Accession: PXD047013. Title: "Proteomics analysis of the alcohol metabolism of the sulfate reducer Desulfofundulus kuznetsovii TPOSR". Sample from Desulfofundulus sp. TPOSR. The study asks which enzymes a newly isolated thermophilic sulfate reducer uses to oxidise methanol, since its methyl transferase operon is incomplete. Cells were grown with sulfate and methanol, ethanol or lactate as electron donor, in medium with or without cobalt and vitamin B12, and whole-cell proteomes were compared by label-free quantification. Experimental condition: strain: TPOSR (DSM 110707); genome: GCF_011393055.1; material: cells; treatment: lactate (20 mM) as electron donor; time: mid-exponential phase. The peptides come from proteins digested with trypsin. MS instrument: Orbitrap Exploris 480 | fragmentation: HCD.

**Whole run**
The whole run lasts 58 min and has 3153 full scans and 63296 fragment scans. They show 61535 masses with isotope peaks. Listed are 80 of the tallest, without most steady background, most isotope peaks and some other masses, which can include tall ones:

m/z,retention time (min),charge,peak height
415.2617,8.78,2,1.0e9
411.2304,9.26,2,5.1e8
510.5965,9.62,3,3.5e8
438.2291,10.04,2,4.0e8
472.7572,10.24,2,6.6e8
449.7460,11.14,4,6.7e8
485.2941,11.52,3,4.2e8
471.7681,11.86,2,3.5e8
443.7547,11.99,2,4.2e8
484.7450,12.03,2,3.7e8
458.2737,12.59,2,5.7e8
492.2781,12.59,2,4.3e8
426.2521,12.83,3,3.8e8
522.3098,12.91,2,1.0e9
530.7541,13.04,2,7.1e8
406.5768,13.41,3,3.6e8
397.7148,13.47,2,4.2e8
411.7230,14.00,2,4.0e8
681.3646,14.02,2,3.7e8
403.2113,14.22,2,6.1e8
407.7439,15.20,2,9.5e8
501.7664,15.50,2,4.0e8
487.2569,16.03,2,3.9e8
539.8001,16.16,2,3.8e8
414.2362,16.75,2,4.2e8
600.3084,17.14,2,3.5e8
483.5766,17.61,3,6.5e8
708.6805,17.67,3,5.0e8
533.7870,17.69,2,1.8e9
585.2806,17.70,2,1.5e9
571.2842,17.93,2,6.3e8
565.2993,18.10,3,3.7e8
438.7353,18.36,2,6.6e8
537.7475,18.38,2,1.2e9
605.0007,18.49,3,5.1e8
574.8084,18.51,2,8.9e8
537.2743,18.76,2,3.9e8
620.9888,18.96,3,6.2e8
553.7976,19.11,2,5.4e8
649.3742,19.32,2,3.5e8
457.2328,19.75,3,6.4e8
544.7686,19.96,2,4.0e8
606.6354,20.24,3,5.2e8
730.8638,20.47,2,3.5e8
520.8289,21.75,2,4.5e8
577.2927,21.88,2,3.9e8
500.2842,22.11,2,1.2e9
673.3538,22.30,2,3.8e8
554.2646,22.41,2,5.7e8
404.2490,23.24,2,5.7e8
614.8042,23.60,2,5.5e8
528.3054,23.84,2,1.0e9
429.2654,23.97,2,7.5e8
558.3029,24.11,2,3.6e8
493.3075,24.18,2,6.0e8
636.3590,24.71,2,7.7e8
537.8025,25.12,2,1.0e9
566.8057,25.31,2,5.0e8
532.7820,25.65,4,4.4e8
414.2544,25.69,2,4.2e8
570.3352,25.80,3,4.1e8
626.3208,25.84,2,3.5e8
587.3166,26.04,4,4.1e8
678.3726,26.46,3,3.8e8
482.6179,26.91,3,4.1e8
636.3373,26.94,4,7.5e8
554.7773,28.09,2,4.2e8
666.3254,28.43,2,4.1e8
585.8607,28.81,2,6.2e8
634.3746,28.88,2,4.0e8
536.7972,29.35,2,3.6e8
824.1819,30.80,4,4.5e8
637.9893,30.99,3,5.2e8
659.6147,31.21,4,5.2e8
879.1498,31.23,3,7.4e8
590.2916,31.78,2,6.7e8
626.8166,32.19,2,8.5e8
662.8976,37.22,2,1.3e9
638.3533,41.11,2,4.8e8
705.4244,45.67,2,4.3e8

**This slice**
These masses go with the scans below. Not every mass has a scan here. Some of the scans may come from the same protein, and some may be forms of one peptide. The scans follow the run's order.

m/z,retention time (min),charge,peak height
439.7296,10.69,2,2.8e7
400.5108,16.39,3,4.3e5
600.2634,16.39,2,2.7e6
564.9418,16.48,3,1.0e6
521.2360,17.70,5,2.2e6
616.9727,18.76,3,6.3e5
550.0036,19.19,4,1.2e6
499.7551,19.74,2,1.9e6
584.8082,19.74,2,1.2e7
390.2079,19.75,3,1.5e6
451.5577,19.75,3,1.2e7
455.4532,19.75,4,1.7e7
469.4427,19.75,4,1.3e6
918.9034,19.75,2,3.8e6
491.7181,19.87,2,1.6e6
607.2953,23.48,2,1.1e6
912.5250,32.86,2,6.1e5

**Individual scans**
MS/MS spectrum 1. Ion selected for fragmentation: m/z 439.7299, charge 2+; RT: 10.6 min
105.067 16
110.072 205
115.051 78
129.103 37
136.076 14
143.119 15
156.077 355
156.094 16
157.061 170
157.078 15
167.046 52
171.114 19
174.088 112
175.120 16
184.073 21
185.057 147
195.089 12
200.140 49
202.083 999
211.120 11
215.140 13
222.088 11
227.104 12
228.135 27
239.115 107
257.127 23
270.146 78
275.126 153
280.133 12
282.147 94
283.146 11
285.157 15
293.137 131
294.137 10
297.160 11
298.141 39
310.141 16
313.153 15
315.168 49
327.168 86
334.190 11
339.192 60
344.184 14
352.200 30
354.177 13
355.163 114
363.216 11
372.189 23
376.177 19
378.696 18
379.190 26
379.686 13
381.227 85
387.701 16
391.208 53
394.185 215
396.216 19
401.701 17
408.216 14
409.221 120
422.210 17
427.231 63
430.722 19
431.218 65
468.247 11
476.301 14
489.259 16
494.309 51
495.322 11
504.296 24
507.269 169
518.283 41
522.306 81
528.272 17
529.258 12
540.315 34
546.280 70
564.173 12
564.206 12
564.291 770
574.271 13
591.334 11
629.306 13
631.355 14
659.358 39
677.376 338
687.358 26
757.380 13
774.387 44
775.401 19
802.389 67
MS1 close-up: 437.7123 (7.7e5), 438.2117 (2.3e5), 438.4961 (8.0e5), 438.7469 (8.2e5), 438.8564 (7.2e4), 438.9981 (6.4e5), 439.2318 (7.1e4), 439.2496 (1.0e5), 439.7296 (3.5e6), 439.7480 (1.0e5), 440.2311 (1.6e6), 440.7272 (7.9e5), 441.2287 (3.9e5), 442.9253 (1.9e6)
Peak annotations: 156.077 -> y(1) +H, 293.137 -> y(2) +H, 394.185 -> y(3) +T, 507.269 -> y(4) +L, 564.291 -> y(5) +G, 677.376 -> y(6) +L, 339.192 -> y(6)^2, 396.216 -> y(7)^2 +N, 202.083 -> b(2) +SN, 315.168 -> b(3) +L, 372.189 -> b(4) +G, 275.126 -> y(2)-18, 376.177 -> y(3)-18, 489.259 -> y(4)-18, 546.280 -> y(5)-18, 774.387 -> y(7)-17, 387.701 -> y(7)-17^2, 184.073 -> b(2)-18, 185.057 -> b(2)-17, 297.160 -> b(3)-18, 298.141 -> b(3)-17, 354.177 -> b(4)-18, 355.163 -> b(4)-17, 468.247 -> b(5)-17, 174.088 -> a(2), 430.722 -> precursor-18^2, 431.218 -> precursor-17^2, 143.119 -> internal LG-28, 171.114 -> internal LG, 200.140 -> internal NL-28, 211.120 -> internal TH-28, 215.140 -> internal LT, 228.135 -> internal NL, 239.115 -> internal TH, 285.157 -> internal NLG, 334.190 -> internal LTH-18, 352.200 -> internal LTH, 409.221 -> internal GLTH, 110.072 -> immonium H
Candidates, best first:
- SNLGLTHH	99%
From: sulfate adenylyltransferase (SAMN02745219_03055, A0A1M6L4S9, Desulfofundulus thermosubterraneus)

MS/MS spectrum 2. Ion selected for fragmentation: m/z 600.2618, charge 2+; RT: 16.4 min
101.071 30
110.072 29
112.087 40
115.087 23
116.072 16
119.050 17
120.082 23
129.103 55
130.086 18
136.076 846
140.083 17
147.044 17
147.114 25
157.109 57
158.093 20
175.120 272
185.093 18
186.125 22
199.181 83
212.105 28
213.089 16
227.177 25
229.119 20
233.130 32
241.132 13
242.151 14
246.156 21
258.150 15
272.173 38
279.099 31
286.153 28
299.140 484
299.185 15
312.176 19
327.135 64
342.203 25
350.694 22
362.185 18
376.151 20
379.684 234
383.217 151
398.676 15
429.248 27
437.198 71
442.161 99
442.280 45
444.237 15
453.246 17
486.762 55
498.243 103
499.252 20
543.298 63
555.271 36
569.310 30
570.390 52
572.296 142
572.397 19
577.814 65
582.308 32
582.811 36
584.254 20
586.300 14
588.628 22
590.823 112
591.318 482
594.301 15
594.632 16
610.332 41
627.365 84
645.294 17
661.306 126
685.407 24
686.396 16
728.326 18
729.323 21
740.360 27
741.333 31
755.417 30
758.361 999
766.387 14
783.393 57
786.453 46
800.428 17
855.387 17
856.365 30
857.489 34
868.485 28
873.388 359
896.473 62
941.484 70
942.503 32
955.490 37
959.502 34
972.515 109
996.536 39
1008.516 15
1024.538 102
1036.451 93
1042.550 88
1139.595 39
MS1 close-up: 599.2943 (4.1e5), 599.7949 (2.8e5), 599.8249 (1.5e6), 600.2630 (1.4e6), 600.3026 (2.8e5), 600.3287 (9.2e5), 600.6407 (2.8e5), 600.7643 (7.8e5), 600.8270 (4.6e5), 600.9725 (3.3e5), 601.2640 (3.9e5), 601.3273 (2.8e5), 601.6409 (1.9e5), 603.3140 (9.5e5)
Peak annotations: 175.120 -> y(1) +R, 312.176 -> y(2) +H, 383.217 -> y(3) +A, 498.243 -> y(4) +D, 661.306 -> y(5) +Y, 758.361 -> y(6) +P, 379.684 -> y(6)^2, 873.388 -> y(7) +D, 437.198 -> y(7)^2, 1036.451 -> y(8) +Y, 327.135 -> b(2) +YY, 442.161 -> b(3) +D, 157.109 -> y(1)-18, 158.093 -> y(1)-17, 741.333 -> y(6)-17, 856.365 -> y(7)-17, 299.140 -> a(2), 185.093 -> internal DP-28, 213.089 -> internal DP, 279.099 -> internal YD, 376.151 -> internal YDP, 110.072 -> immonium H, 112.087 -> immonium R-17, 136.076 -> immonium Y
Candidates, best first:
- YYDPYDAHR	99%
From: sulfate adenylyltransferase (SAMN02745219_03055, A0A1M6L4S9, Desulfofundulus thermosubterraneus)

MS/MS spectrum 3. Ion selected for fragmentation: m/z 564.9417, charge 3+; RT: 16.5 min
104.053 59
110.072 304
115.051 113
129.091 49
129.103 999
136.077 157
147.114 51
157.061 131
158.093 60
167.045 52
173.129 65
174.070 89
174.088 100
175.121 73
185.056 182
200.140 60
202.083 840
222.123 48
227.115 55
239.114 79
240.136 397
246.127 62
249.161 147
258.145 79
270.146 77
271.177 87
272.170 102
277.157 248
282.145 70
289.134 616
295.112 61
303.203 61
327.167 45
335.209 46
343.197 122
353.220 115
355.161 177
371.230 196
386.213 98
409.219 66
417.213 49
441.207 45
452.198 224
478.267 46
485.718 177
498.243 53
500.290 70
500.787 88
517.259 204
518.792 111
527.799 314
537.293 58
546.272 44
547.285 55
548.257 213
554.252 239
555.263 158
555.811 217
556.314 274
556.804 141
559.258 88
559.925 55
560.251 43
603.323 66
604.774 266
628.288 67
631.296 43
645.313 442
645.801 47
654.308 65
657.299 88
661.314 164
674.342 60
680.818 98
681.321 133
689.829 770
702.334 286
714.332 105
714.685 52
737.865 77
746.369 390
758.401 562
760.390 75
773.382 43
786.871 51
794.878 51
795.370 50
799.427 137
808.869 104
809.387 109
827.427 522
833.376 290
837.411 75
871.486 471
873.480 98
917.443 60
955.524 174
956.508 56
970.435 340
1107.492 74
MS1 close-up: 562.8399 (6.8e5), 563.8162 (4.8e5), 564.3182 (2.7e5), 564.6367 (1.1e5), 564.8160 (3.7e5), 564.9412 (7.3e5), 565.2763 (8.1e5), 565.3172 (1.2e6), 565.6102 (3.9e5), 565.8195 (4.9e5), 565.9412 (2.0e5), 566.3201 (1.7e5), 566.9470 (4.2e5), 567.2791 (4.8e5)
Against scan 1, this peptide measures about 814.36 Da heavier. Recurring here: scan 1's b(2). Moved by the same mass, divided by the ion's charge: scan 1's y(1) to 970.435 (y(8) here), y(2) to 1107.492 (y(9) here), y(6)^2 to 746.369 (y(13)^2 here).
Peak annotations: 227.115 -> y(2) +HA, 498.243 -> y(4) +RD, 555.263 -> y(5) +G, 702.334 -> y(6) +F, 833.376 -> y(7) +M, 970.435 -> y(8) +H, 485.718 -> y(8)^2, 1107.492 -> y(9) +H, 554.252 -> y(9)^2, 604.774 -> y(10)^2 +T, 661.314 -> y(11)^2 +L, 689.829 -> y(12)^2 +G, 746.369 -> y(13)^2 +L, 202.083 -> b(2) +SN, 680.818 -> y(12)-18^2, 681.321 -> y(12)-17^2, 794.878 -> y(14)-17^2, 185.056 -> b(2)-17, 355.161 -> b(4)-17, 174.088 -> a(2), 409.219 -> internal GLTH, 104.053 -> immonium M, 110.072 -> immonium H
Candidates, best first:
- SNLGLTHHMFGRDHA	99%
From: sulfate adenylyltransferase (SAMN02745219_03055, A0A1M6L4S9, Desulfofundulus thermosubterraneus)

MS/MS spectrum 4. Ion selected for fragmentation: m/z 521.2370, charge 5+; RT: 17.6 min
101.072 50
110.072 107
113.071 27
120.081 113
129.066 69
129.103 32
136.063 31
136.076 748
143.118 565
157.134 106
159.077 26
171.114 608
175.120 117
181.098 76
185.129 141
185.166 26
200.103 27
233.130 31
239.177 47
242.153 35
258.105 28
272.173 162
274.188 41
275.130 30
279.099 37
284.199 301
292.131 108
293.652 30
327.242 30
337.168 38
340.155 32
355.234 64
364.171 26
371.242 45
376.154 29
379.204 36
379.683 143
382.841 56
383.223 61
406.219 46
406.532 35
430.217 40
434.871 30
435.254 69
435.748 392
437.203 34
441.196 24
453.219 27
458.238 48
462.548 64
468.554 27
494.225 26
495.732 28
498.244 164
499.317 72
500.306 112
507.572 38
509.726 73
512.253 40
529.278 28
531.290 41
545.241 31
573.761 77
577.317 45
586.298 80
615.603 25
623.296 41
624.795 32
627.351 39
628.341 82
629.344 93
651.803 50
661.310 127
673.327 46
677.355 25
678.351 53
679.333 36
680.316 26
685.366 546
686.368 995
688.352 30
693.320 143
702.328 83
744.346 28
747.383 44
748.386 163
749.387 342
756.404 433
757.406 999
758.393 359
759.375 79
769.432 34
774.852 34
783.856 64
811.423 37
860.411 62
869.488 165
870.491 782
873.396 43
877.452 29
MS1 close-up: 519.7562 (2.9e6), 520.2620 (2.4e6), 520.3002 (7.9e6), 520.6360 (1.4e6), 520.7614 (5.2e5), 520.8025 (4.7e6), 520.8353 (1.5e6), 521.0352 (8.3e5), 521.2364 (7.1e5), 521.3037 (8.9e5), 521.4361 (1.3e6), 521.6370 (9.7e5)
Against scan 2, this peptide measures about 1402.64 Da heavier. Shared peaks include that scan's y(1), y(3), y(4), y(5), y(6)^2, y(7) and y(7)^2.
Peak annotations: 175.120 -> y(1) +R, 383.223 -> y(3) +AH, 498.244 -> y(4) +D, 661.310 -> y(5) +Y, 379.683 -> y(6)^2 +P, 873.396 -> y(7) +D, 437.203 -> y(7)^2, 275.130 -> b(2) +HH, 136.063 -> b(3)^3 +M, 441.196 -> b(7)^2, 509.726 -> b(8)^2 +H, 340.155 -> b(8)^3, 545.241 -> b(9)^2 +A, 573.761 -> b(10)^2 +G, 382.841 -> b(10)^3, 623.296 -> b(11)^2 +V, 651.803 -> b(12)^2 +G, 434.871 -> b(12)^3, 702.328 -> b(13)^2 +T, 468.554 -> b(13)^3, 783.856 -> b(14)^2 +Y, 615.603 -> b(16)^3 +YD, 693.320 -> b(13)-18^2, 774.852 -> b(14)-18^2, 110.072 -> immonium H, 120.081 -> immonium F, 136.076 -> immonium Y
Candidates, best first:
- HHMFGRDHAGVGTYYDPYDAHR	95%
From: sulfate adenylyltransferase (SAMN02745219_03055, A0A1M6L4S9, Desulfofundulus thermosubterraneus)

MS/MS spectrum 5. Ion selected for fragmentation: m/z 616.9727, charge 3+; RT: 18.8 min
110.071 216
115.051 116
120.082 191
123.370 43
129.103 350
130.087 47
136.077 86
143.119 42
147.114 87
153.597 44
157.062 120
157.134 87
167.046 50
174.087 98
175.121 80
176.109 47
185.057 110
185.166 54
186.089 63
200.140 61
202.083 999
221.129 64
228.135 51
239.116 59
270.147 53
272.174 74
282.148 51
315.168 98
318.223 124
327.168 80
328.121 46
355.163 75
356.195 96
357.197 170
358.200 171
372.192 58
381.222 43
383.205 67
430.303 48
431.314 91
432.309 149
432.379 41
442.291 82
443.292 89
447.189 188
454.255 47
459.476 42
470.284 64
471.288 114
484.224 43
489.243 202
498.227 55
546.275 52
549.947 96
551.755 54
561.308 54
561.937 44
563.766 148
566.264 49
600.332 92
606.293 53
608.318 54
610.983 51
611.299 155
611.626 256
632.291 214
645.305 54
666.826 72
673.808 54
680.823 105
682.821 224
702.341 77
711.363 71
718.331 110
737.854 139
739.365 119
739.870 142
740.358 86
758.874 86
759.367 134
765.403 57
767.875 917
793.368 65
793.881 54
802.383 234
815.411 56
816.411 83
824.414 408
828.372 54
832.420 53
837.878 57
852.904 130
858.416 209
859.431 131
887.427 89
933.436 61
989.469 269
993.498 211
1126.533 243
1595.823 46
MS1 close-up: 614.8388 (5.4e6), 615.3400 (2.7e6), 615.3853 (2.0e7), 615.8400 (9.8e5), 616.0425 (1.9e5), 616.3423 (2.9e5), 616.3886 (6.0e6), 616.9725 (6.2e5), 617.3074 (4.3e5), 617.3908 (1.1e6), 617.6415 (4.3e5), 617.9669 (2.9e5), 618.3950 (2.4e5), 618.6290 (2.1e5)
Against scan 3, this peptide measures about 156.09 Da heavier. Shared peaks include that scan's b(2). Moved by the same mass: that scan's y(2) to 383.205 (y(4) here), y(5) to 711.363 (y(7) here), y(6) to 858.416 (y(8) here), y(7) to 989.469 (y(9) here), y(8) to 1126.533 (y(10) here).
Peak annotations: 383.205 -> y(4), 498.227 -> y(5) +D, 711.363 -> y(7) +GR, 858.416 -> y(8) +F, 989.469 -> y(9) +M, 1126.533 -> y(10) +H, 563.766 -> y(10)^2, 632.291 -> y(11)^2 +H, 682.821 -> y(12)^2 +T, 739.365 -> y(13)^2 +L, 767.875 -> y(14)^2 +G, 824.414 -> y(15)^2 +L, 549.947 -> y(15)^3, 202.083 -> b(2) +SN, 315.168 -> b(3) +L, 372.192 -> b(4) +G, 802.383 -> b(14)^2, 228.135 -> y(3)-18, 673.808 -> y(12)-18^2, 758.874 -> y(14)-18^2, 759.367 -> y(14)-17^2, 815.411 -> y(15)-18^2, 185.057 -> b(2)-17, 355.163 -> b(4)-17, 793.368 -> b(14)-18^2, 793.881 -> b(14)-17^2, 174.087 -> a(2), 611.299 -> precursor-17^3, 239.116 -> internal TH, 110.071 -> immonium H, 120.082 -> immonium F, 739.870 -> y(13)^2 13C
Candidates, best first:
- SNLGLTHHMFGRDHAGV	99%
From: sulfate adenylyltransferase (SAMN02745219_03055, A0A1M6L4S9, Desulfofundulus thermosubterraneus)

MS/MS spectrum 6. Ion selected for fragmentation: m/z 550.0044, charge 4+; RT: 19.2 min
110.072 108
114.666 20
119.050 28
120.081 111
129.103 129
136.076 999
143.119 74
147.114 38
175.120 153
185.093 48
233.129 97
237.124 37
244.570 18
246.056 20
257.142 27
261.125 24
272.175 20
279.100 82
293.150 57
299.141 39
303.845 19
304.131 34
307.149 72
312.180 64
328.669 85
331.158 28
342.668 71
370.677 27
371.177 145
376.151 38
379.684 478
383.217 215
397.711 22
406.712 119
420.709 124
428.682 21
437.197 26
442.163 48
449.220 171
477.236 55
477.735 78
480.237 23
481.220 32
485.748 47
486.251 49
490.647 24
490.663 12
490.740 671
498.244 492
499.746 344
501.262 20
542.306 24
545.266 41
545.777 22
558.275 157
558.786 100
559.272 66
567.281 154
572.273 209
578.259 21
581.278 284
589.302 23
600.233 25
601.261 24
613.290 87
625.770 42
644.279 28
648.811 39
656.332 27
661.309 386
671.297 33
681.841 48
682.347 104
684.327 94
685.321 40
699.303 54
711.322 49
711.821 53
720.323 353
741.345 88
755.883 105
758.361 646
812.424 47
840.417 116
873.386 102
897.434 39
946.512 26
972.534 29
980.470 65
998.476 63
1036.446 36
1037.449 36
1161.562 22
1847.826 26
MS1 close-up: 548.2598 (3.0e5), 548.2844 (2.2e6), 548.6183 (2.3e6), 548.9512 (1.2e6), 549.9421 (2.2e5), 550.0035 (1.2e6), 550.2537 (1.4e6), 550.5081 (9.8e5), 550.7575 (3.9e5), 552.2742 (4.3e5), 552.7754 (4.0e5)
Against scan 4, the neutral mass is about 405.16 Da lighter. Recurring here: that scan's y(1), y(3), y(4), y(5), y(6)^2, y(7) and y(7)^2. Moved by the same mass, divided by the ion's charge: scan 4's b(8)^2 to 307.149 (b(5)^2 here), b(9)^2 to 342.668 (b(6)^2 here), b(10)^2 to 371.177 (b(7)^2 here), b(11)^2 to 420.709 (b(8)^2 here), b(12)^2 to 449.220 (b(9)^2 here).
Peak annotations: 175.120 -> y(1) +R, 312.180 -> y(2) +H, 383.217 -> y(3) +A, 498.244 -> y(4) +D, 661.309 -> y(5) +Y, 331.158 -> y(5)^2, 758.361 -> y(6) +P, 379.684 -> y(6)^2, 873.386 -> y(7) +D, 437.197 -> y(7)^2, 1036.446 -> y(8) +Y, 613.290 -> b(5), 307.149 -> b(5)^2, 684.327 -> b(6) +A, 342.668 -> b(6)^2, 741.345 -> b(7) +G, 371.177 -> b(7)^2, 840.417 -> b(8) +V, 420.709 -> b(8)^2, 897.434 -> b(9) +G, 449.220 -> b(9)^2, 998.476 -> b(10) +T, 499.746 -> b(10)^2, 1161.562 -> b(11) +Y, 581.278 -> b(11)^2, 720.323 -> b(13)^2 +YD, 480.237 -> y(4)-18, 481.220 -> y(4)-17, 644.279 -> y(5)-17, 370.677 -> y(6)-18^2, 428.682 -> y(7)-17^2, 980.470 -> b(10)-18, 490.740 -> b(10)-18^2, 572.273 -> b(11)-18^2, 711.322 -> b(13)-18^2, 711.821 -> b(13)-17^2, 656.332 -> a(6), 812.424 -> a(8), 233.129 -> internal PY-28, 261.125 -> internal PY, 279.100 -> internal YD, 376.151 -> internal YDP, 442.163 -> internal YYD, 110.072 -> immonium H, 120.081 -> immonium F, 136.076 -> immonium Y, 1037.449 -> y(8) 13C
Candidates, best first:
- FGRDHAGVGTYYDPYDAHR	99%
From: sulfate adenylyltransferase (SAMN02745219_03055, A0A1M6L4S9, Desulfofundulus thermosubterraneus)

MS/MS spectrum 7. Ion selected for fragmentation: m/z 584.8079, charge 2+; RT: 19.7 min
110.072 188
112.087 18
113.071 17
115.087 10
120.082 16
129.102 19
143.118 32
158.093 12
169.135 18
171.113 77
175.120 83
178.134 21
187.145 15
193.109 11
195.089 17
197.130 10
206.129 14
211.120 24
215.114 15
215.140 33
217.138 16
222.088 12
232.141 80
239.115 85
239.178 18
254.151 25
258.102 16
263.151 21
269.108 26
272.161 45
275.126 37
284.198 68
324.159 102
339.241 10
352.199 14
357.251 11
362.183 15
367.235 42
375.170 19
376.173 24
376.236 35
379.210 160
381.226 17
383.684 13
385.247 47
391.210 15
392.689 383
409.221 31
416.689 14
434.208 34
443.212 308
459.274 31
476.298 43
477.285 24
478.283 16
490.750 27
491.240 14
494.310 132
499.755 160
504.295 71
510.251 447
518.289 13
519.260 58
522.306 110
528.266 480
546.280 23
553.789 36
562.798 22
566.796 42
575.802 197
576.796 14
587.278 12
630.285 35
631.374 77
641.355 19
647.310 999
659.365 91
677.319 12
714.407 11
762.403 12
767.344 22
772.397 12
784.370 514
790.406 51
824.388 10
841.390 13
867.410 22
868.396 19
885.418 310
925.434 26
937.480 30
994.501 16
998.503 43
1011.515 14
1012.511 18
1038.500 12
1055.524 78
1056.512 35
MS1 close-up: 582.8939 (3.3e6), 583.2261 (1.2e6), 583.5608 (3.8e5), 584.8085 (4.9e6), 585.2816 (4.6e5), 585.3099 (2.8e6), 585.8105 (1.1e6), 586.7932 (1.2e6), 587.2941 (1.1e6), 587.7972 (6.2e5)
Peak annotations: 175.120 -> y(1) +R, 232.141 -> y(2) +G, 379.210 -> y(3) +F, 510.251 -> y(4) +M, 647.310 -> y(5) +H, 324.159 -> y(5)^2, 784.370 -> y(6) +H, 392.689 -> y(6)^2, 885.418 -> y(7) +T, 443.212 -> y(7)^2, 998.503 -> y(8) +L, 499.755 -> y(8)^2, 1055.524 -> y(9) +G, 528.266 -> y(9)^2, 171.113 -> b(2) +LG, 284.198 -> b(3) +L, 385.247 -> b(4) +T, 522.306 -> b(5) +H, 659.365 -> b(6) +H, 790.406 -> b(7) +M, 937.480 -> b(8) +F, 994.501 -> b(9) +G, 158.093 -> y(1)-17, 215.114 -> y(2)-17, 362.183 -> y(3)-17, 630.285 -> y(5)-17, 767.344 -> y(6)-17, 867.410 -> y(7)-18, 868.396 -> y(7)-17, 434.208 -> y(7)-18^2, 490.750 -> y(8)-18^2, 491.240 -> y(8)-17^2, 1038.500 -> y(9)-17, 519.260 -> y(9)-18^2, 367.235 -> b(4)-18, 504.295 -> b(5)-18, 641.355 -> b(6)-18, 772.397 -> b(7)-18, 143.118 -> a(2), 357.251 -> a(4), 494.310 -> a(5), 631.374 -> a(6), 575.802 -> precursor-18^2, 187.145 -> internal LT-28, 197.130 -> internal LT-18, 211.120 -> internal TH-28, 215.140 -> internal LT, 239.115 -> internal TH, 254.151 -> internal GLT-18, 269.108 -> internal HM, 272.161 -> internal GLT, 275.126 -> internal HH, 352.199 -> internal LTH, 376.173 -> internal THH, 409.221 -> internal GLTH, 110.072 -> immonium H, 112.087 -> immonium R-17, 120.082 -> immonium F
Candidates, best first:
- LGLTHHMFGR	99%
From: sulfate adenylyltransferase (SAMN02745219_03055, A0A1M6L4S9, Desulfofundulus thermosubterraneus)

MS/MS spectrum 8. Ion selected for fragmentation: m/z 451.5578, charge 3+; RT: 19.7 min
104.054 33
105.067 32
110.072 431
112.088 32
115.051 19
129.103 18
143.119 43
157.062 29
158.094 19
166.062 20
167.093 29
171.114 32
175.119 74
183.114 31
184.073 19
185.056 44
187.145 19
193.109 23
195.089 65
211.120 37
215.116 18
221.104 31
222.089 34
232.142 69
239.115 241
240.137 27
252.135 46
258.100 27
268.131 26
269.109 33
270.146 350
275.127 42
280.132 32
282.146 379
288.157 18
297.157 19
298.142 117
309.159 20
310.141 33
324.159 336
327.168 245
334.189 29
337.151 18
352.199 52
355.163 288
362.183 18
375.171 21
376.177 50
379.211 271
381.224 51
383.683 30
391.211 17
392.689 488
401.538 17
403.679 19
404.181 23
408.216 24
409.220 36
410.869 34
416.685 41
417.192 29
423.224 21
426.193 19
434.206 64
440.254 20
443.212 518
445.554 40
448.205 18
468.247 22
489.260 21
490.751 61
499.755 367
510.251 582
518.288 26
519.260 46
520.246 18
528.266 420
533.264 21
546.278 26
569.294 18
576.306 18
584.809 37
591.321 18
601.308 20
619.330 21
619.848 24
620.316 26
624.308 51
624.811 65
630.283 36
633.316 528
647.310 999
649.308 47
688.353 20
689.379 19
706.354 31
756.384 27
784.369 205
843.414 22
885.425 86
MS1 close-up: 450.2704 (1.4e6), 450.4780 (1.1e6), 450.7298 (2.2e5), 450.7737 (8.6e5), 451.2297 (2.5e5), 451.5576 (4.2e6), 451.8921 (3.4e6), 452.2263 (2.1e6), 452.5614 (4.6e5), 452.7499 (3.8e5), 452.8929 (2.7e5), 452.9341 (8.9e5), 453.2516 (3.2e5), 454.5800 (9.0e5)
Compared with scan 7, this peptide measures about 184.05 Da heavier. The two peak together, so the shorter may have broken off the longer in the ion source. Recurring here: scan 7's y(5), y(5)^2, y(6), y(6)^2, y(7), y(7)^2, y(8)^2 and y(9)^2. Shifted by that mass: scan 7's b(2) to 355.163 (b(4) here), b(3) to 468.247 (b(5) here), b(4) to 569.294 (b(6) here), b(5) to 706.354 (b(7) here), b(6) to 843.414 (b(8) here).
Peak annotations: 175.119 -> y(1) +R, 232.142 -> y(2) +G, 379.211 -> y(3) +F, 510.251 -> y(4) +M, 647.310 -> y(5) +H, 324.159 -> y(5)^2, 784.369 -> y(6) +H, 392.689 -> y(6)^2, 885.425 -> y(7) +T, 443.212 -> y(7)^2, 499.755 -> y(8)^2 +L, 528.266 -> y(9)^2 +G, 584.809 -> y(10)^2 +L, 633.316 -> y(11)^2 +N[Ammonia-loss], 185.056 -> b(2) +SN[Ammonia-loss], 298.142 -> b(3) +L, 355.163 -> b(4) +G, 468.247 -> b(5) +L, 569.294 -> b(6) +T, 706.354 -> b(7) +H, 843.414 -> b(8) +H, 158.094 -> y(1)-17, 215.116 -> y(2)-17, 362.183 -> y(3)-17, 630.283 -> y(5)-17, 434.206 -> y(7)-18^2, 490.751 -> y(8)-18^2, 519.260 -> y(9)-18^2, 624.308 -> y(11)-18^2, 280.132 -> b(3)-18, 337.151 -> b(4)-18, 157.062 -> a(2), 270.146 -> a(3), 327.168 -> a(4), 440.254 -> a(5), 445.554 -> precursor-18^3, 143.119 -> internal LG-28, 171.114 -> internal LG, 211.120 -> internal TH-28, 221.104 -> internal TH-18, 239.115 -> internal TH, 268.131 -> internal N[Ammonia-loss]LG, 269.109 -> internal HM, 275.127 -> internal HH, 334.189 -> internal LTH-18, 352.199 -> internal LTH, 376.177 -> internal THH, 409.220 -> internal GLTH, 489.260 -> internal LTHH, 104.054 -> immonium M, 110.072 -> immonium H, 112.088 -> immonium R-17, 624.811 -> y(11)-18^2 13C
Candidates, best first:
- SN[Ammonia-loss]LGLTHHMFGR	75%
From: sulfate adenylyltransferase (SAMN02745219_03055, A0A1M6L4S9, Desulfofundulus thermosubterraneus), if the peptide is right

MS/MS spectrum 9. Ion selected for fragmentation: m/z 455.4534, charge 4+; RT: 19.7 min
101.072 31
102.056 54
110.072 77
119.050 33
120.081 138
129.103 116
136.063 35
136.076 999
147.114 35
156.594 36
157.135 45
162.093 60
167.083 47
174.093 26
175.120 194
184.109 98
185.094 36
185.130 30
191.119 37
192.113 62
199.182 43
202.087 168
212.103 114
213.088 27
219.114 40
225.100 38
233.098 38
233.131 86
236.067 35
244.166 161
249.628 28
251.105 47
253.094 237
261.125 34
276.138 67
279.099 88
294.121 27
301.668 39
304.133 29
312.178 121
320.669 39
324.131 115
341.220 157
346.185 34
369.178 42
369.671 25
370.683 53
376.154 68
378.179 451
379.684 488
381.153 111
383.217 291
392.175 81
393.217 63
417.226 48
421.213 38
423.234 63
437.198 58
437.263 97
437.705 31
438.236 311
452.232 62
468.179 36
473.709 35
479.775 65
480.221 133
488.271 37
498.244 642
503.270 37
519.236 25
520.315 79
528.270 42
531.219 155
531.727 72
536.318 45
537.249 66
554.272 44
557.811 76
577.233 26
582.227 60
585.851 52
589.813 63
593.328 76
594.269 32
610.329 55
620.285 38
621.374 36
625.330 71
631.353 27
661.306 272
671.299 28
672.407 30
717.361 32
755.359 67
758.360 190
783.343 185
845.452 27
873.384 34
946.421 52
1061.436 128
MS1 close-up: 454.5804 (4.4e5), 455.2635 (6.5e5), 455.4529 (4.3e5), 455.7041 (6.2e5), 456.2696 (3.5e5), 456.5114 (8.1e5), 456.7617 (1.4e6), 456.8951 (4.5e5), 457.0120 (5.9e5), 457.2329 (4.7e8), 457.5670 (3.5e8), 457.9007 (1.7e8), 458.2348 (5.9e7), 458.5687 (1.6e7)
Compared with scan 6, this peptide measures about 378.20 Da lighter. The peaks in common include that scan's y(2), y(3), y(4), y(5), y(6), y(6)^2, y(7) and y(7)^2. Moved by the same mass, divided by the ion's charge: scan 6's b(10) to 620.285 (b(7) here), b(11) to 783.343 (b(8) here), b(11)^2 to 392.175 (b(8)^2 here), b(13)^2 to 531.219 (b(10)^2 here).
Peak annotations: 175.120 -> y(1) +R, 312.178 -> y(2) +H, 156.594 -> y(2)^2, 383.217 -> y(3) +A, 192.113 -> y(3)^2, 498.244 -> y(4) +D, 249.628 -> y(4)^2, 661.306 -> y(5) +Y, 758.360 -> y(6) +P, 379.684 -> y(6)^2, 873.384 -> y(7) +D, 437.198 -> y(7)^2, 253.094 -> b(2) +DH, 324.131 -> b(3) +A, 381.153 -> b(4) +G, 480.221 -> b(5) +V, 537.249 -> b(6) +G, 620.285 -> b(7) +T[Dehydrated], 783.343 -> b(8) +Y, 392.175 -> b(8)^2, 946.421 -> b(9) +Y, 473.709 -> b(9)^2, 1061.436 -> b(10) +D, 531.219 -> b(10)^2, 370.683 -> y(6)-18^2, 519.236 -> b(6)-18, 225.100 -> a(2), 185.094 -> internal DP-28, 213.088 -> internal DP, 233.131 -> internal PY-28, 251.105 -> internal YD-28, 261.125 -> internal PY, 279.099 -> internal YD, 376.154 -> internal YDP, 110.072 -> immonium H, 136.076 -> immonium Y
Candidates, best first:
- DHAGVGT[Dehydrated]YYDPYDAHR	85%
From: sulfate adenylyltransferase (SAMN02745219_03055, A0A1M6L4S9, Desulfofundulus thermosubterraneus)

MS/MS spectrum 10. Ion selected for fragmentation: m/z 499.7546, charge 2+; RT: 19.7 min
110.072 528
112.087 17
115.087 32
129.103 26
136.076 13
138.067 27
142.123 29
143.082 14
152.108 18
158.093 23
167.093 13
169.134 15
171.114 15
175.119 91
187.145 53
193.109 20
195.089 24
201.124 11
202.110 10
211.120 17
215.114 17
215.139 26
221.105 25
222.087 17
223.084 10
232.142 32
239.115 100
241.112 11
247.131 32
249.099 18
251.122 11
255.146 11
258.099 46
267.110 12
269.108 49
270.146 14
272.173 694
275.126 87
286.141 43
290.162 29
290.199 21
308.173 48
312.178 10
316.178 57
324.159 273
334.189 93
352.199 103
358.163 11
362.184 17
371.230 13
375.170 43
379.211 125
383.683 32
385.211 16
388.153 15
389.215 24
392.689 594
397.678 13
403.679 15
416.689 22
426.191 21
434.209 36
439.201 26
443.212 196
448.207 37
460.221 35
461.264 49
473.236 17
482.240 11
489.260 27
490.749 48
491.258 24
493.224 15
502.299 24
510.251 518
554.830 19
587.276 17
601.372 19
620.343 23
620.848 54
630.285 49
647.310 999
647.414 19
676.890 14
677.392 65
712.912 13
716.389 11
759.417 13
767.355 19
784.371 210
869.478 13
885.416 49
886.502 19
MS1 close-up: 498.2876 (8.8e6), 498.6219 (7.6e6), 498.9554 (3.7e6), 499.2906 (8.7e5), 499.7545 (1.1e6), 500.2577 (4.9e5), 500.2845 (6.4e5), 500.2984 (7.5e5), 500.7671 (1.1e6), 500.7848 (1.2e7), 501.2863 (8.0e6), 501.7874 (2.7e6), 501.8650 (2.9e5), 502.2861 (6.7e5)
Against scan 7, this peptide measures about 170.11 Da lighter. The two peak together, so the shorter may have broken off the longer in the ion source. Recurring here: scan 7's y(3), y(4), y(5), y(5)^2, y(6), y(6)^2, y(7) and y(7)^2. Moved by the same mass: scan 7's b(4) to 215.139 (b(2) here), b(5) to 352.199 (b(3) here), b(6) to 489.260 (b(4) here).
Peak annotations: 175.119 -> y(1) +R, 232.142 -> y(2) +G, 379.211 -> y(3) +F, 510.251 -> y(4) +M, 647.310 -> y(5) +H, 324.159 -> y(5)^2, 784.371 -> y(6) +H, 392.689 -> y(6)^2, 885.416 -> y(7) +T, 443.212 -> y(7)^2, 215.139 -> b(2) +LT, 352.199 -> b(3) +H, 489.260 -> b(4) +H, 158.093 -> y(1)-17, 215.114 -> y(2)-17, 362.184 -> y(3)-17, 493.224 -> y(4)-17, 630.285 -> y(5)-17, 434.209 -> y(7)-18^2, 334.189 -> b(3)-18, 187.145 -> a(2), 461.264 -> a(4), 490.749 -> precursor-18^2, 211.120 -> internal TH-28, 221.105 -> internal TH-18, 239.115 -> internal TH, 241.112 -> internal HM-28, 247.131 -> internal HH-28, 269.108 -> internal HM, 275.126 -> internal HH, 110.072 -> immonium H, 112.087 -> immonium R-17
Candidates, best first:
- LTHHMFGR	99%
From: sulfate adenylyltransferase (SAMN02745219_03055, A0A1M6L4S9, Desulfofundulus thermosubterraneus)

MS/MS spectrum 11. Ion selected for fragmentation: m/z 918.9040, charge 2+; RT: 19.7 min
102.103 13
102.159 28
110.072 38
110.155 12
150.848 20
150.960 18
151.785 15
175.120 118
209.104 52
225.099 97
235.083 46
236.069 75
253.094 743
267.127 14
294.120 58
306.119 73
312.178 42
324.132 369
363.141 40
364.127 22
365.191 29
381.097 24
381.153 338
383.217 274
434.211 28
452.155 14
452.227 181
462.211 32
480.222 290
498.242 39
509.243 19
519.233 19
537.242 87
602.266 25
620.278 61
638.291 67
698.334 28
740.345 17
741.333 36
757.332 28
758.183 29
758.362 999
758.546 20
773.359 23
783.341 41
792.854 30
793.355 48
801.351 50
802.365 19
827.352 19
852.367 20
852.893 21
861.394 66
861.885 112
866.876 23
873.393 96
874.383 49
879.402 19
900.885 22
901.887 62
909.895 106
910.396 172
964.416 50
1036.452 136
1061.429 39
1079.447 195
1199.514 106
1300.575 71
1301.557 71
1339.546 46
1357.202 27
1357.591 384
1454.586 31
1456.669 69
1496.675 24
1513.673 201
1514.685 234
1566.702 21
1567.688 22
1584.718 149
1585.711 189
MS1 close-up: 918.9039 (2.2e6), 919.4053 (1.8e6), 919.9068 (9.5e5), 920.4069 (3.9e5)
Compared with scan 9, this peptide measures about 18.01 Da heavier. Shared peaks include that scan's b(5), b(6), y(1), y(2), y(3), y(4), y(6) and y(7). Shifted by that mass: that scan's b(7) to 638.291, b(8) to 801.351, b(9) to 964.416, b(10) to 1079.447.
Peak annotations: 175.120 -> y(1) +R, 312.178 -> y(2) +H, 383.217 -> y(3) +A, 498.242 -> y(4) +D, 758.362 -> y(6) +PY, 873.393 -> y(7) +D, 1036.452 -> y(8) +Y, 1199.514 -> y(9) +Y, 1300.575 -> y(10) +T, 1357.591 -> y(11) +G, 1456.669 -> y(12) +V, 1513.673 -> y(13) +G, 757.332 -> y(13)^2, 1584.718 -> y(14) +A, 792.854 -> y(14)^2, 861.394 -> y(15)^2 +H, 253.094 -> b(2) +DH, 324.132 -> b(3) +A, 381.153 -> b(4) +G, 480.222 -> b(5) +V, 537.242 -> b(6) +G, 638.291 -> b(7) +T, 801.351 -> b(8) +Y, 964.416 -> b(9) +Y, 1079.447 -> b(10) +D, 1339.546 -> b(12) +PY, 1454.586 -> b(13) +D, 740.345 -> y(6)-18, 741.333 -> y(6)-17, 1566.702 -> y(14)-18, 1567.688 -> y(14)-17, 235.083 -> b(2)-18, 306.119 -> b(3)-18, 363.141 -> b(4)-18, 462.211 -> b(5)-18, 519.233 -> b(6)-18, 620.278 -> b(7)-18, 783.341 -> b(8)-18, 1061.429 -> b(10)-18, 225.099 -> a(2), 452.227 -> a(5), 773.359 -> a(8), 909.895 -> precursor-18^2, 910.396 -> precursor-17^2, 209.104 -> internal HA, 365.191 -> internal HAGV, 110.072 -> immonium H, 793.355 -> y(14)^2 13C, 1514.685 -> y(13) 13C, 1585.711 -> y(14) 13C
Candidates, best first:
- DHAGVGTYYDPYDAHR	99%
From: sulfate adenylyltransferase (SAMN02745219_03055, A0A1M6L4S9, Desulfofundulus thermosubterraneus)

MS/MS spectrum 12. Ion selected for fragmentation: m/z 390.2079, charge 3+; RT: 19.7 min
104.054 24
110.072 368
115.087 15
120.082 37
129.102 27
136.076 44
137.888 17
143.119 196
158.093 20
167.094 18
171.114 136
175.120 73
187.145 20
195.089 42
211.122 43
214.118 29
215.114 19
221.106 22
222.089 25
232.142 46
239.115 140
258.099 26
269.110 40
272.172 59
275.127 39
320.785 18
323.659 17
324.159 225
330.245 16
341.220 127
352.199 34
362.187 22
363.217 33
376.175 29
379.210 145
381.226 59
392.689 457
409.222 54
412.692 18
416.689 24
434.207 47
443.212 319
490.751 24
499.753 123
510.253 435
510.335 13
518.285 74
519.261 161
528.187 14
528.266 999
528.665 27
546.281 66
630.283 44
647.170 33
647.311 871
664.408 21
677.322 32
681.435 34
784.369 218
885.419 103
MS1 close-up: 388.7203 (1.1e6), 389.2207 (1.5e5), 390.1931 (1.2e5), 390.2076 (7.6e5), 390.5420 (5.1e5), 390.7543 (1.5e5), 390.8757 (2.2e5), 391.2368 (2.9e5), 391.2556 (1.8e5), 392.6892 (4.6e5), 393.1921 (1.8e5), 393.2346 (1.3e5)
The same neutral mass as scan 7, in a different charge state and at about the same time. Shared peaks include scan 7's y(5), y(5)^2, y(6), y(6)^2, y(7), y(7)^2, y(8)^2 and y(9)^2.
Peak annotations: 175.120 -> y(1) +R, 232.142 -> y(2) +G, 379.210 -> y(3) +F, 510.253 -> y(4) +M, 647.311 -> y(5) +H, 324.159 -> y(5)^2, 784.369 -> y(6) +H, 392.689 -> y(6)^2, 885.419 -> y(7) +T, 443.212 -> y(7)^2, 499.753 -> y(8)^2 +L, 528.266 -> y(9)^2 +G, 171.114 -> b(2) +LG, 158.093 -> y(1)-17, 215.114 -> y(2)-17, 362.187 -> y(3)-17, 630.283 -> y(5)-17, 434.207 -> y(7)-18^2, 490.751 -> y(8)-18^2, 519.261 -> y(9)-18^2, 143.119 -> a(2), 211.122 -> internal TH-28, 221.106 -> internal TH-18, 239.115 -> internal TH, 269.110 -> internal HM, 275.127 -> internal HH, 352.199 -> internal LTH, 376.175 -> internal THH, 409.222 -> internal GLTH, 104.054 -> immonium M, 110.072 -> immonium H, 120.082 -> immonium F
Candidates, best first:
- LGLTHHMFGR	99%
From: sulfate adenylyltransferase (SAMN02745219_03055, A0A1M6L4S9, Desulfofundulus thermosubterraneus)

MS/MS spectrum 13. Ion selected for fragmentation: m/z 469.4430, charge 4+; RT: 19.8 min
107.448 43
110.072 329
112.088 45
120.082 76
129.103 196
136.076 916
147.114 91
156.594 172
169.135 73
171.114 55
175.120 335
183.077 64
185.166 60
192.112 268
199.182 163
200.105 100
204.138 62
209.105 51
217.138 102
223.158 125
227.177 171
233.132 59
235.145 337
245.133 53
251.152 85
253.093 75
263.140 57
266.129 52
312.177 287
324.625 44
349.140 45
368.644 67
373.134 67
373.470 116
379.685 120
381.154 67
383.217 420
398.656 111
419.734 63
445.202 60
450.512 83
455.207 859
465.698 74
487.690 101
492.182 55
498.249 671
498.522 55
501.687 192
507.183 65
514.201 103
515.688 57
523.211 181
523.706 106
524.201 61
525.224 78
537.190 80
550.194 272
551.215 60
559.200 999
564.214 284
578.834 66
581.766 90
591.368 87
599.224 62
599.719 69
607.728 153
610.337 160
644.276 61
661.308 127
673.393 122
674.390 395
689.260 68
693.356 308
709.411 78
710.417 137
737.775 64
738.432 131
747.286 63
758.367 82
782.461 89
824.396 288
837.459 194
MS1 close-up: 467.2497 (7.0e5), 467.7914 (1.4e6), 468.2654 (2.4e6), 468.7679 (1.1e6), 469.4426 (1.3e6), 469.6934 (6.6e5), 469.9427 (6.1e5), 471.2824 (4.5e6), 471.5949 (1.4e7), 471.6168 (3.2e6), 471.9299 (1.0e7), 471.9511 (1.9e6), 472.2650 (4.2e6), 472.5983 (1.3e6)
Against scan 11, the neutral mass is about 37.95 Da heavier. Recurring here: that scan's b(2), b(4), y(1), y(2), y(3), y(4) and y(6).
Peak annotations: 175.120 -> y(1) +R, 312.177 -> y(2) +H, 156.594 -> y(2)^2, 383.217 -> y(3) +A, 192.112 -> y(3)^2, 498.249 -> y(4) +D, 661.308 -> y(5) +Y, 758.367 -> y(6) +P, 379.685 -> y(6)^2, 253.093 -> b(2) +DH, 381.154 -> b(4) +AG, 559.200 -> b(10)^2, 607.728 -> b(11)^2 +P, 689.260 -> b(12)^2 +Y, 644.276 -> y(5)-17, 550.194 -> b(10)-18^2, 737.775 -> b(13)-18^2, 209.105 -> internal HA, 110.072 -> immonium H, 112.088 -> immonium R-17, 136.076 -> immonium Y
Candidates, best first:
- DHAGVGTYYDPYDAHR plus a calcium ion in place of two protons (+37.947 Da), site not determined	90%
From: sulfate adenylyltransferase (SAMN02745219_03055, A0A1M6L4S9, Desulfofundulus thermosubterraneus)

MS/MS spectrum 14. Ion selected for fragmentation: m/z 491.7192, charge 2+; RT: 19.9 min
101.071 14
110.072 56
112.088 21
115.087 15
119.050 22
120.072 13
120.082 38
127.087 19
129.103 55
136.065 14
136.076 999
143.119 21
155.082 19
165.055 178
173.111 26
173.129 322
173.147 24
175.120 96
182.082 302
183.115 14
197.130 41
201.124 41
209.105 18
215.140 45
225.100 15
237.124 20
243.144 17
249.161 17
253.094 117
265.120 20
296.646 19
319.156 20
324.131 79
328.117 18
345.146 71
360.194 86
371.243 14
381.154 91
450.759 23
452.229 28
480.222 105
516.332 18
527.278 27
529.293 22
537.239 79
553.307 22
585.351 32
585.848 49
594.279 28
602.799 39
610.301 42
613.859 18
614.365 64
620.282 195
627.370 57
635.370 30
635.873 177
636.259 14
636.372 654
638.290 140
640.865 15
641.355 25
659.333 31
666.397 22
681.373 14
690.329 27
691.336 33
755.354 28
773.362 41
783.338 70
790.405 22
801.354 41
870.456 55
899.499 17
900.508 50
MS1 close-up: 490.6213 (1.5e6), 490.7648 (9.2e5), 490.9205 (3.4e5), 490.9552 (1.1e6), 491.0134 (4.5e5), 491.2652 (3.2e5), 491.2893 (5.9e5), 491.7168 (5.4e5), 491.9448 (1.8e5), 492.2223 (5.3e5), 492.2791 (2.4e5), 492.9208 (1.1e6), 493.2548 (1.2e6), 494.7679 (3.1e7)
Compared with scan 11, the neutral mass is about 854.37 Da lighter. Recurring here: that scan's b(2), b(3), b(4), b(5), b(6), b(7) and b(8). Shifted by that mass: that scan's y(8) to 182.082 (y(1) here), y(9) to 345.146 (y(2) here).
Peak annotations: 182.082 -> y(1) +Y, 345.146 -> y(2) +Y, 253.094 -> b(2) +DH, 324.131 -> b(3) +A, 381.154 -> b(4) +G, 480.222 -> b(5) +V, 537.239 -> b(6) +G, 638.290 -> b(7) +T, 801.354 -> b(8) +Y, 620.282 -> b(7)-18, 783.338 -> b(8)-18, 225.100 -> a(2), 452.229 -> a(5), 610.301 -> a(7), 773.362 -> a(8), 209.105 -> internal HA, 237.124 -> internal TY-28, 265.120 -> internal TY, 110.072 -> immonium H, 136.076 -> immonium Y
Candidates, best first:
- DHAGVGTYY	99%
From: sulfate adenylyltransferase (SAMN02745219_03055, A0A1M6L4S9, Desulfofundulus thermosubterraneus)

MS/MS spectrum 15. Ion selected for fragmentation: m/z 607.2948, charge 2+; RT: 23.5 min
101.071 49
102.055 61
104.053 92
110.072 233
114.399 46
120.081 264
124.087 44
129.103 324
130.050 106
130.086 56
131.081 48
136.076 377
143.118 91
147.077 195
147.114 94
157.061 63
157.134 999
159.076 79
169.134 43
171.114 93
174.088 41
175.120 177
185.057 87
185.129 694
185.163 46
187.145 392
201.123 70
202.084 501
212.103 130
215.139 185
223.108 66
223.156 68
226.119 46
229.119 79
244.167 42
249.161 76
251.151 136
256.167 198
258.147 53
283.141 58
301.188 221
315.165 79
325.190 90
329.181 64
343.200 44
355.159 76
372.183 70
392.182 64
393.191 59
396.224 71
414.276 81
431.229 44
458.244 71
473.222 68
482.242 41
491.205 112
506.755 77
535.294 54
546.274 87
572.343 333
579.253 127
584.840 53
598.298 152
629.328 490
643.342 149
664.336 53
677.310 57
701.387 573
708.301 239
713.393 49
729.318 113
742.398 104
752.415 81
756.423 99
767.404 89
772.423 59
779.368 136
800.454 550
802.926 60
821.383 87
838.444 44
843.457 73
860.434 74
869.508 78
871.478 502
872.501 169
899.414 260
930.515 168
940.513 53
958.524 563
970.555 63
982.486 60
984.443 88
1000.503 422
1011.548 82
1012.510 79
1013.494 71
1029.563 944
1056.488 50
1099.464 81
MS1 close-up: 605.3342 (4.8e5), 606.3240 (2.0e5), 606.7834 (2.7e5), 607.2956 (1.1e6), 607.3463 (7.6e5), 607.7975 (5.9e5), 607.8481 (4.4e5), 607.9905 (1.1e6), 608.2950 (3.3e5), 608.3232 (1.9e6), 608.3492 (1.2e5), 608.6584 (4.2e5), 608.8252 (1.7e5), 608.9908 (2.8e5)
Against scan 1, this peptide measures about 335.13 Da heavier. Shared peaks include scan 1's b(2), b(3) and b(4). Shifted by that mass, divided by the ion's charge: that scan's y(1) to 491.205 (y(4) here), y(3) to 729.318 (y(6) here), y(5) to 899.414 (y(8) here), y(6) to 1012.510 (y(9) here), y(6)^2 to 506.755 (y(9)^2 here).
Peak annotations: 223.108 -> y(2) +FG, 491.205 -> y(4) +HM, 729.318 -> y(6) +TH, 899.414 -> y(8) +GL, 1012.510 -> y(9) +L, 506.755 -> y(9)^2, 202.084 -> b(2) +SN, 315.165 -> b(3) +L, 372.183 -> b(4) +G, 860.434 -> b(8), 185.057 -> b(2)-17, 355.159 -> b(4)-17, 174.088 -> a(2), 598.298 -> precursor-18^2, 104.053 -> immonium M, 110.072 -> immonium H, 120.081 -> immonium F
Candidates, best first:
- SNLGLTHHMFG	65%
From: sulfate adenylyltransferase (SAMN02745219_03055, A0A1M6L4S9, Desulfofundulus thermosubterraneus), if the peptide is right

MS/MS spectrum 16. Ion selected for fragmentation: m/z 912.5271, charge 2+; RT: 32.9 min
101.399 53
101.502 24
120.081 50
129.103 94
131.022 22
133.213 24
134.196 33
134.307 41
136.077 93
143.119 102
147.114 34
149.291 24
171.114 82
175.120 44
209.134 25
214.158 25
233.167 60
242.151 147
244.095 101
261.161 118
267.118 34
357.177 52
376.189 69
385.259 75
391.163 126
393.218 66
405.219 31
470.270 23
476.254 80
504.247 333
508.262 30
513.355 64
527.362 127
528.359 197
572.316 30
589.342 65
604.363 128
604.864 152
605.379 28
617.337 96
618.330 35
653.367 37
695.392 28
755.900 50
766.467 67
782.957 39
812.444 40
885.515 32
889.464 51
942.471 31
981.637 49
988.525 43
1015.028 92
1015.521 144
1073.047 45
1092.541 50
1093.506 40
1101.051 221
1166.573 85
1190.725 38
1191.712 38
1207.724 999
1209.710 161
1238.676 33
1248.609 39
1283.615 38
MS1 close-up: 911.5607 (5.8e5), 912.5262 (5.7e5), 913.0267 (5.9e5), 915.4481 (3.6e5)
Peak annotations: 175.120 -> y(1) +R, 385.259 -> y(3) +PI, 513.355 -> y(4) +K, 981.637 -> y(9), 1207.724 -> y(11) +PE, 604.363 -> y(11)^2, 261.161 -> b(2) +IF, 376.189 -> b(3) +D, 504.247 -> b(4) +Q, 617.337 -> b(5) +I, 233.167 -> a(2), 476.254 -> a(4), 589.342 -> a(5), 242.151 -> internal GAL, 357.177 -> internal DQI, 391.163 -> internal FDQ, 120.081 -> immonium F, 604.864 -> y(11)^2 13C
Candidates, best first:
- IFDQIPEGALNIKPIR	99%
From: sulfate adenylyltransferase (SAMN02745219_03055, A0A1M6L4S9, Desulfofundulus thermosubterraneus)

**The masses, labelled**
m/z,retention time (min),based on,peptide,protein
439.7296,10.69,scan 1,SNLGLTHH,sulfate adenylyltransferase (A0A1M6L4S9)
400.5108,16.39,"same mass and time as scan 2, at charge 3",YYDPYDAHR,sulfate adenylyltransferase (A0A1M6L4S9)
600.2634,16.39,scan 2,YYDPYDAHR,sulfate adenylyltransferase (A0A1M6L4S9)
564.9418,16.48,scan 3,SNLGLTHHMFGRDHA,sulfate adenylyltransferase (A0A1M6L4S9)
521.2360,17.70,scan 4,HHMFGRDHAGVGTYYDPYDAHR,sulfate adenylyltransferase (A0A1M6L4S9)
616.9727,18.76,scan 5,SNLGLTHHMFGRDHAGV,sulfate adenylyltransferase (A0A1M6L4S9)
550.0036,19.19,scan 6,FGRDHAGVGTYYDPYDAHR,sulfate adenylyltransferase (A0A1M6L4S9)
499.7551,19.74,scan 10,LTHHMFGR,sulfate adenylyltransferase (A0A1M6L4S9)
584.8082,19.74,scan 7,LGLTHHMFGR,sulfate adenylyltransferase (A0A1M6L4S9)
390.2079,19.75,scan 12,LGLTHHMFGR,sulfate adenylyltransferase (A0A1M6L4S9)
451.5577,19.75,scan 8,SN[Ammonia-loss]LGLTHHMFGR (uncertain),"sulfate adenylyltransferase (A0A1M6L4S9), if the peptide is right"
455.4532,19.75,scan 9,DHAGVGT[Dehydrated]YYDPYDAHR,sulfate adenylyltransferase (A0A1M6L4S9)
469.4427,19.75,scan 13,"DHAGVGTYYDPYDAHR plus a calcium ion in place of two protons (+37.947 Da), site not determined",sulfate adenylyltransferase (A0A1M6L4S9)
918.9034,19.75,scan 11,DHAGVGTYYDPYDAHR,sulfate adenylyltransferase (A0A1M6L4S9)
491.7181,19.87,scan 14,DHAGVGTYY,sulfate adenylyltransferase (A0A1M6L4S9)
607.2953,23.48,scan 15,SNLGLTHHMFG (uncertain),"sulfate adenylyltransferase (A0A1M6L4S9), if the peptide is right"
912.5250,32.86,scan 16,IFDQIPEGALNIKPIR,sulfate adenylyltransferase (A0A1M6L4S9)

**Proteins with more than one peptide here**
- Scans 1, 2, 3, 4, 5, 6, 7, 9, 10, 11, 12, 13, 14 and 16: 11 peptides of sulfate adenylyltransferase (SAMN02745219_03055, A0A1M6L4S9, Desulfofundulus thermosubterraneus). These scans cover residues 288-331 of its 420 residues. Scans 8 and 15 may belong here too.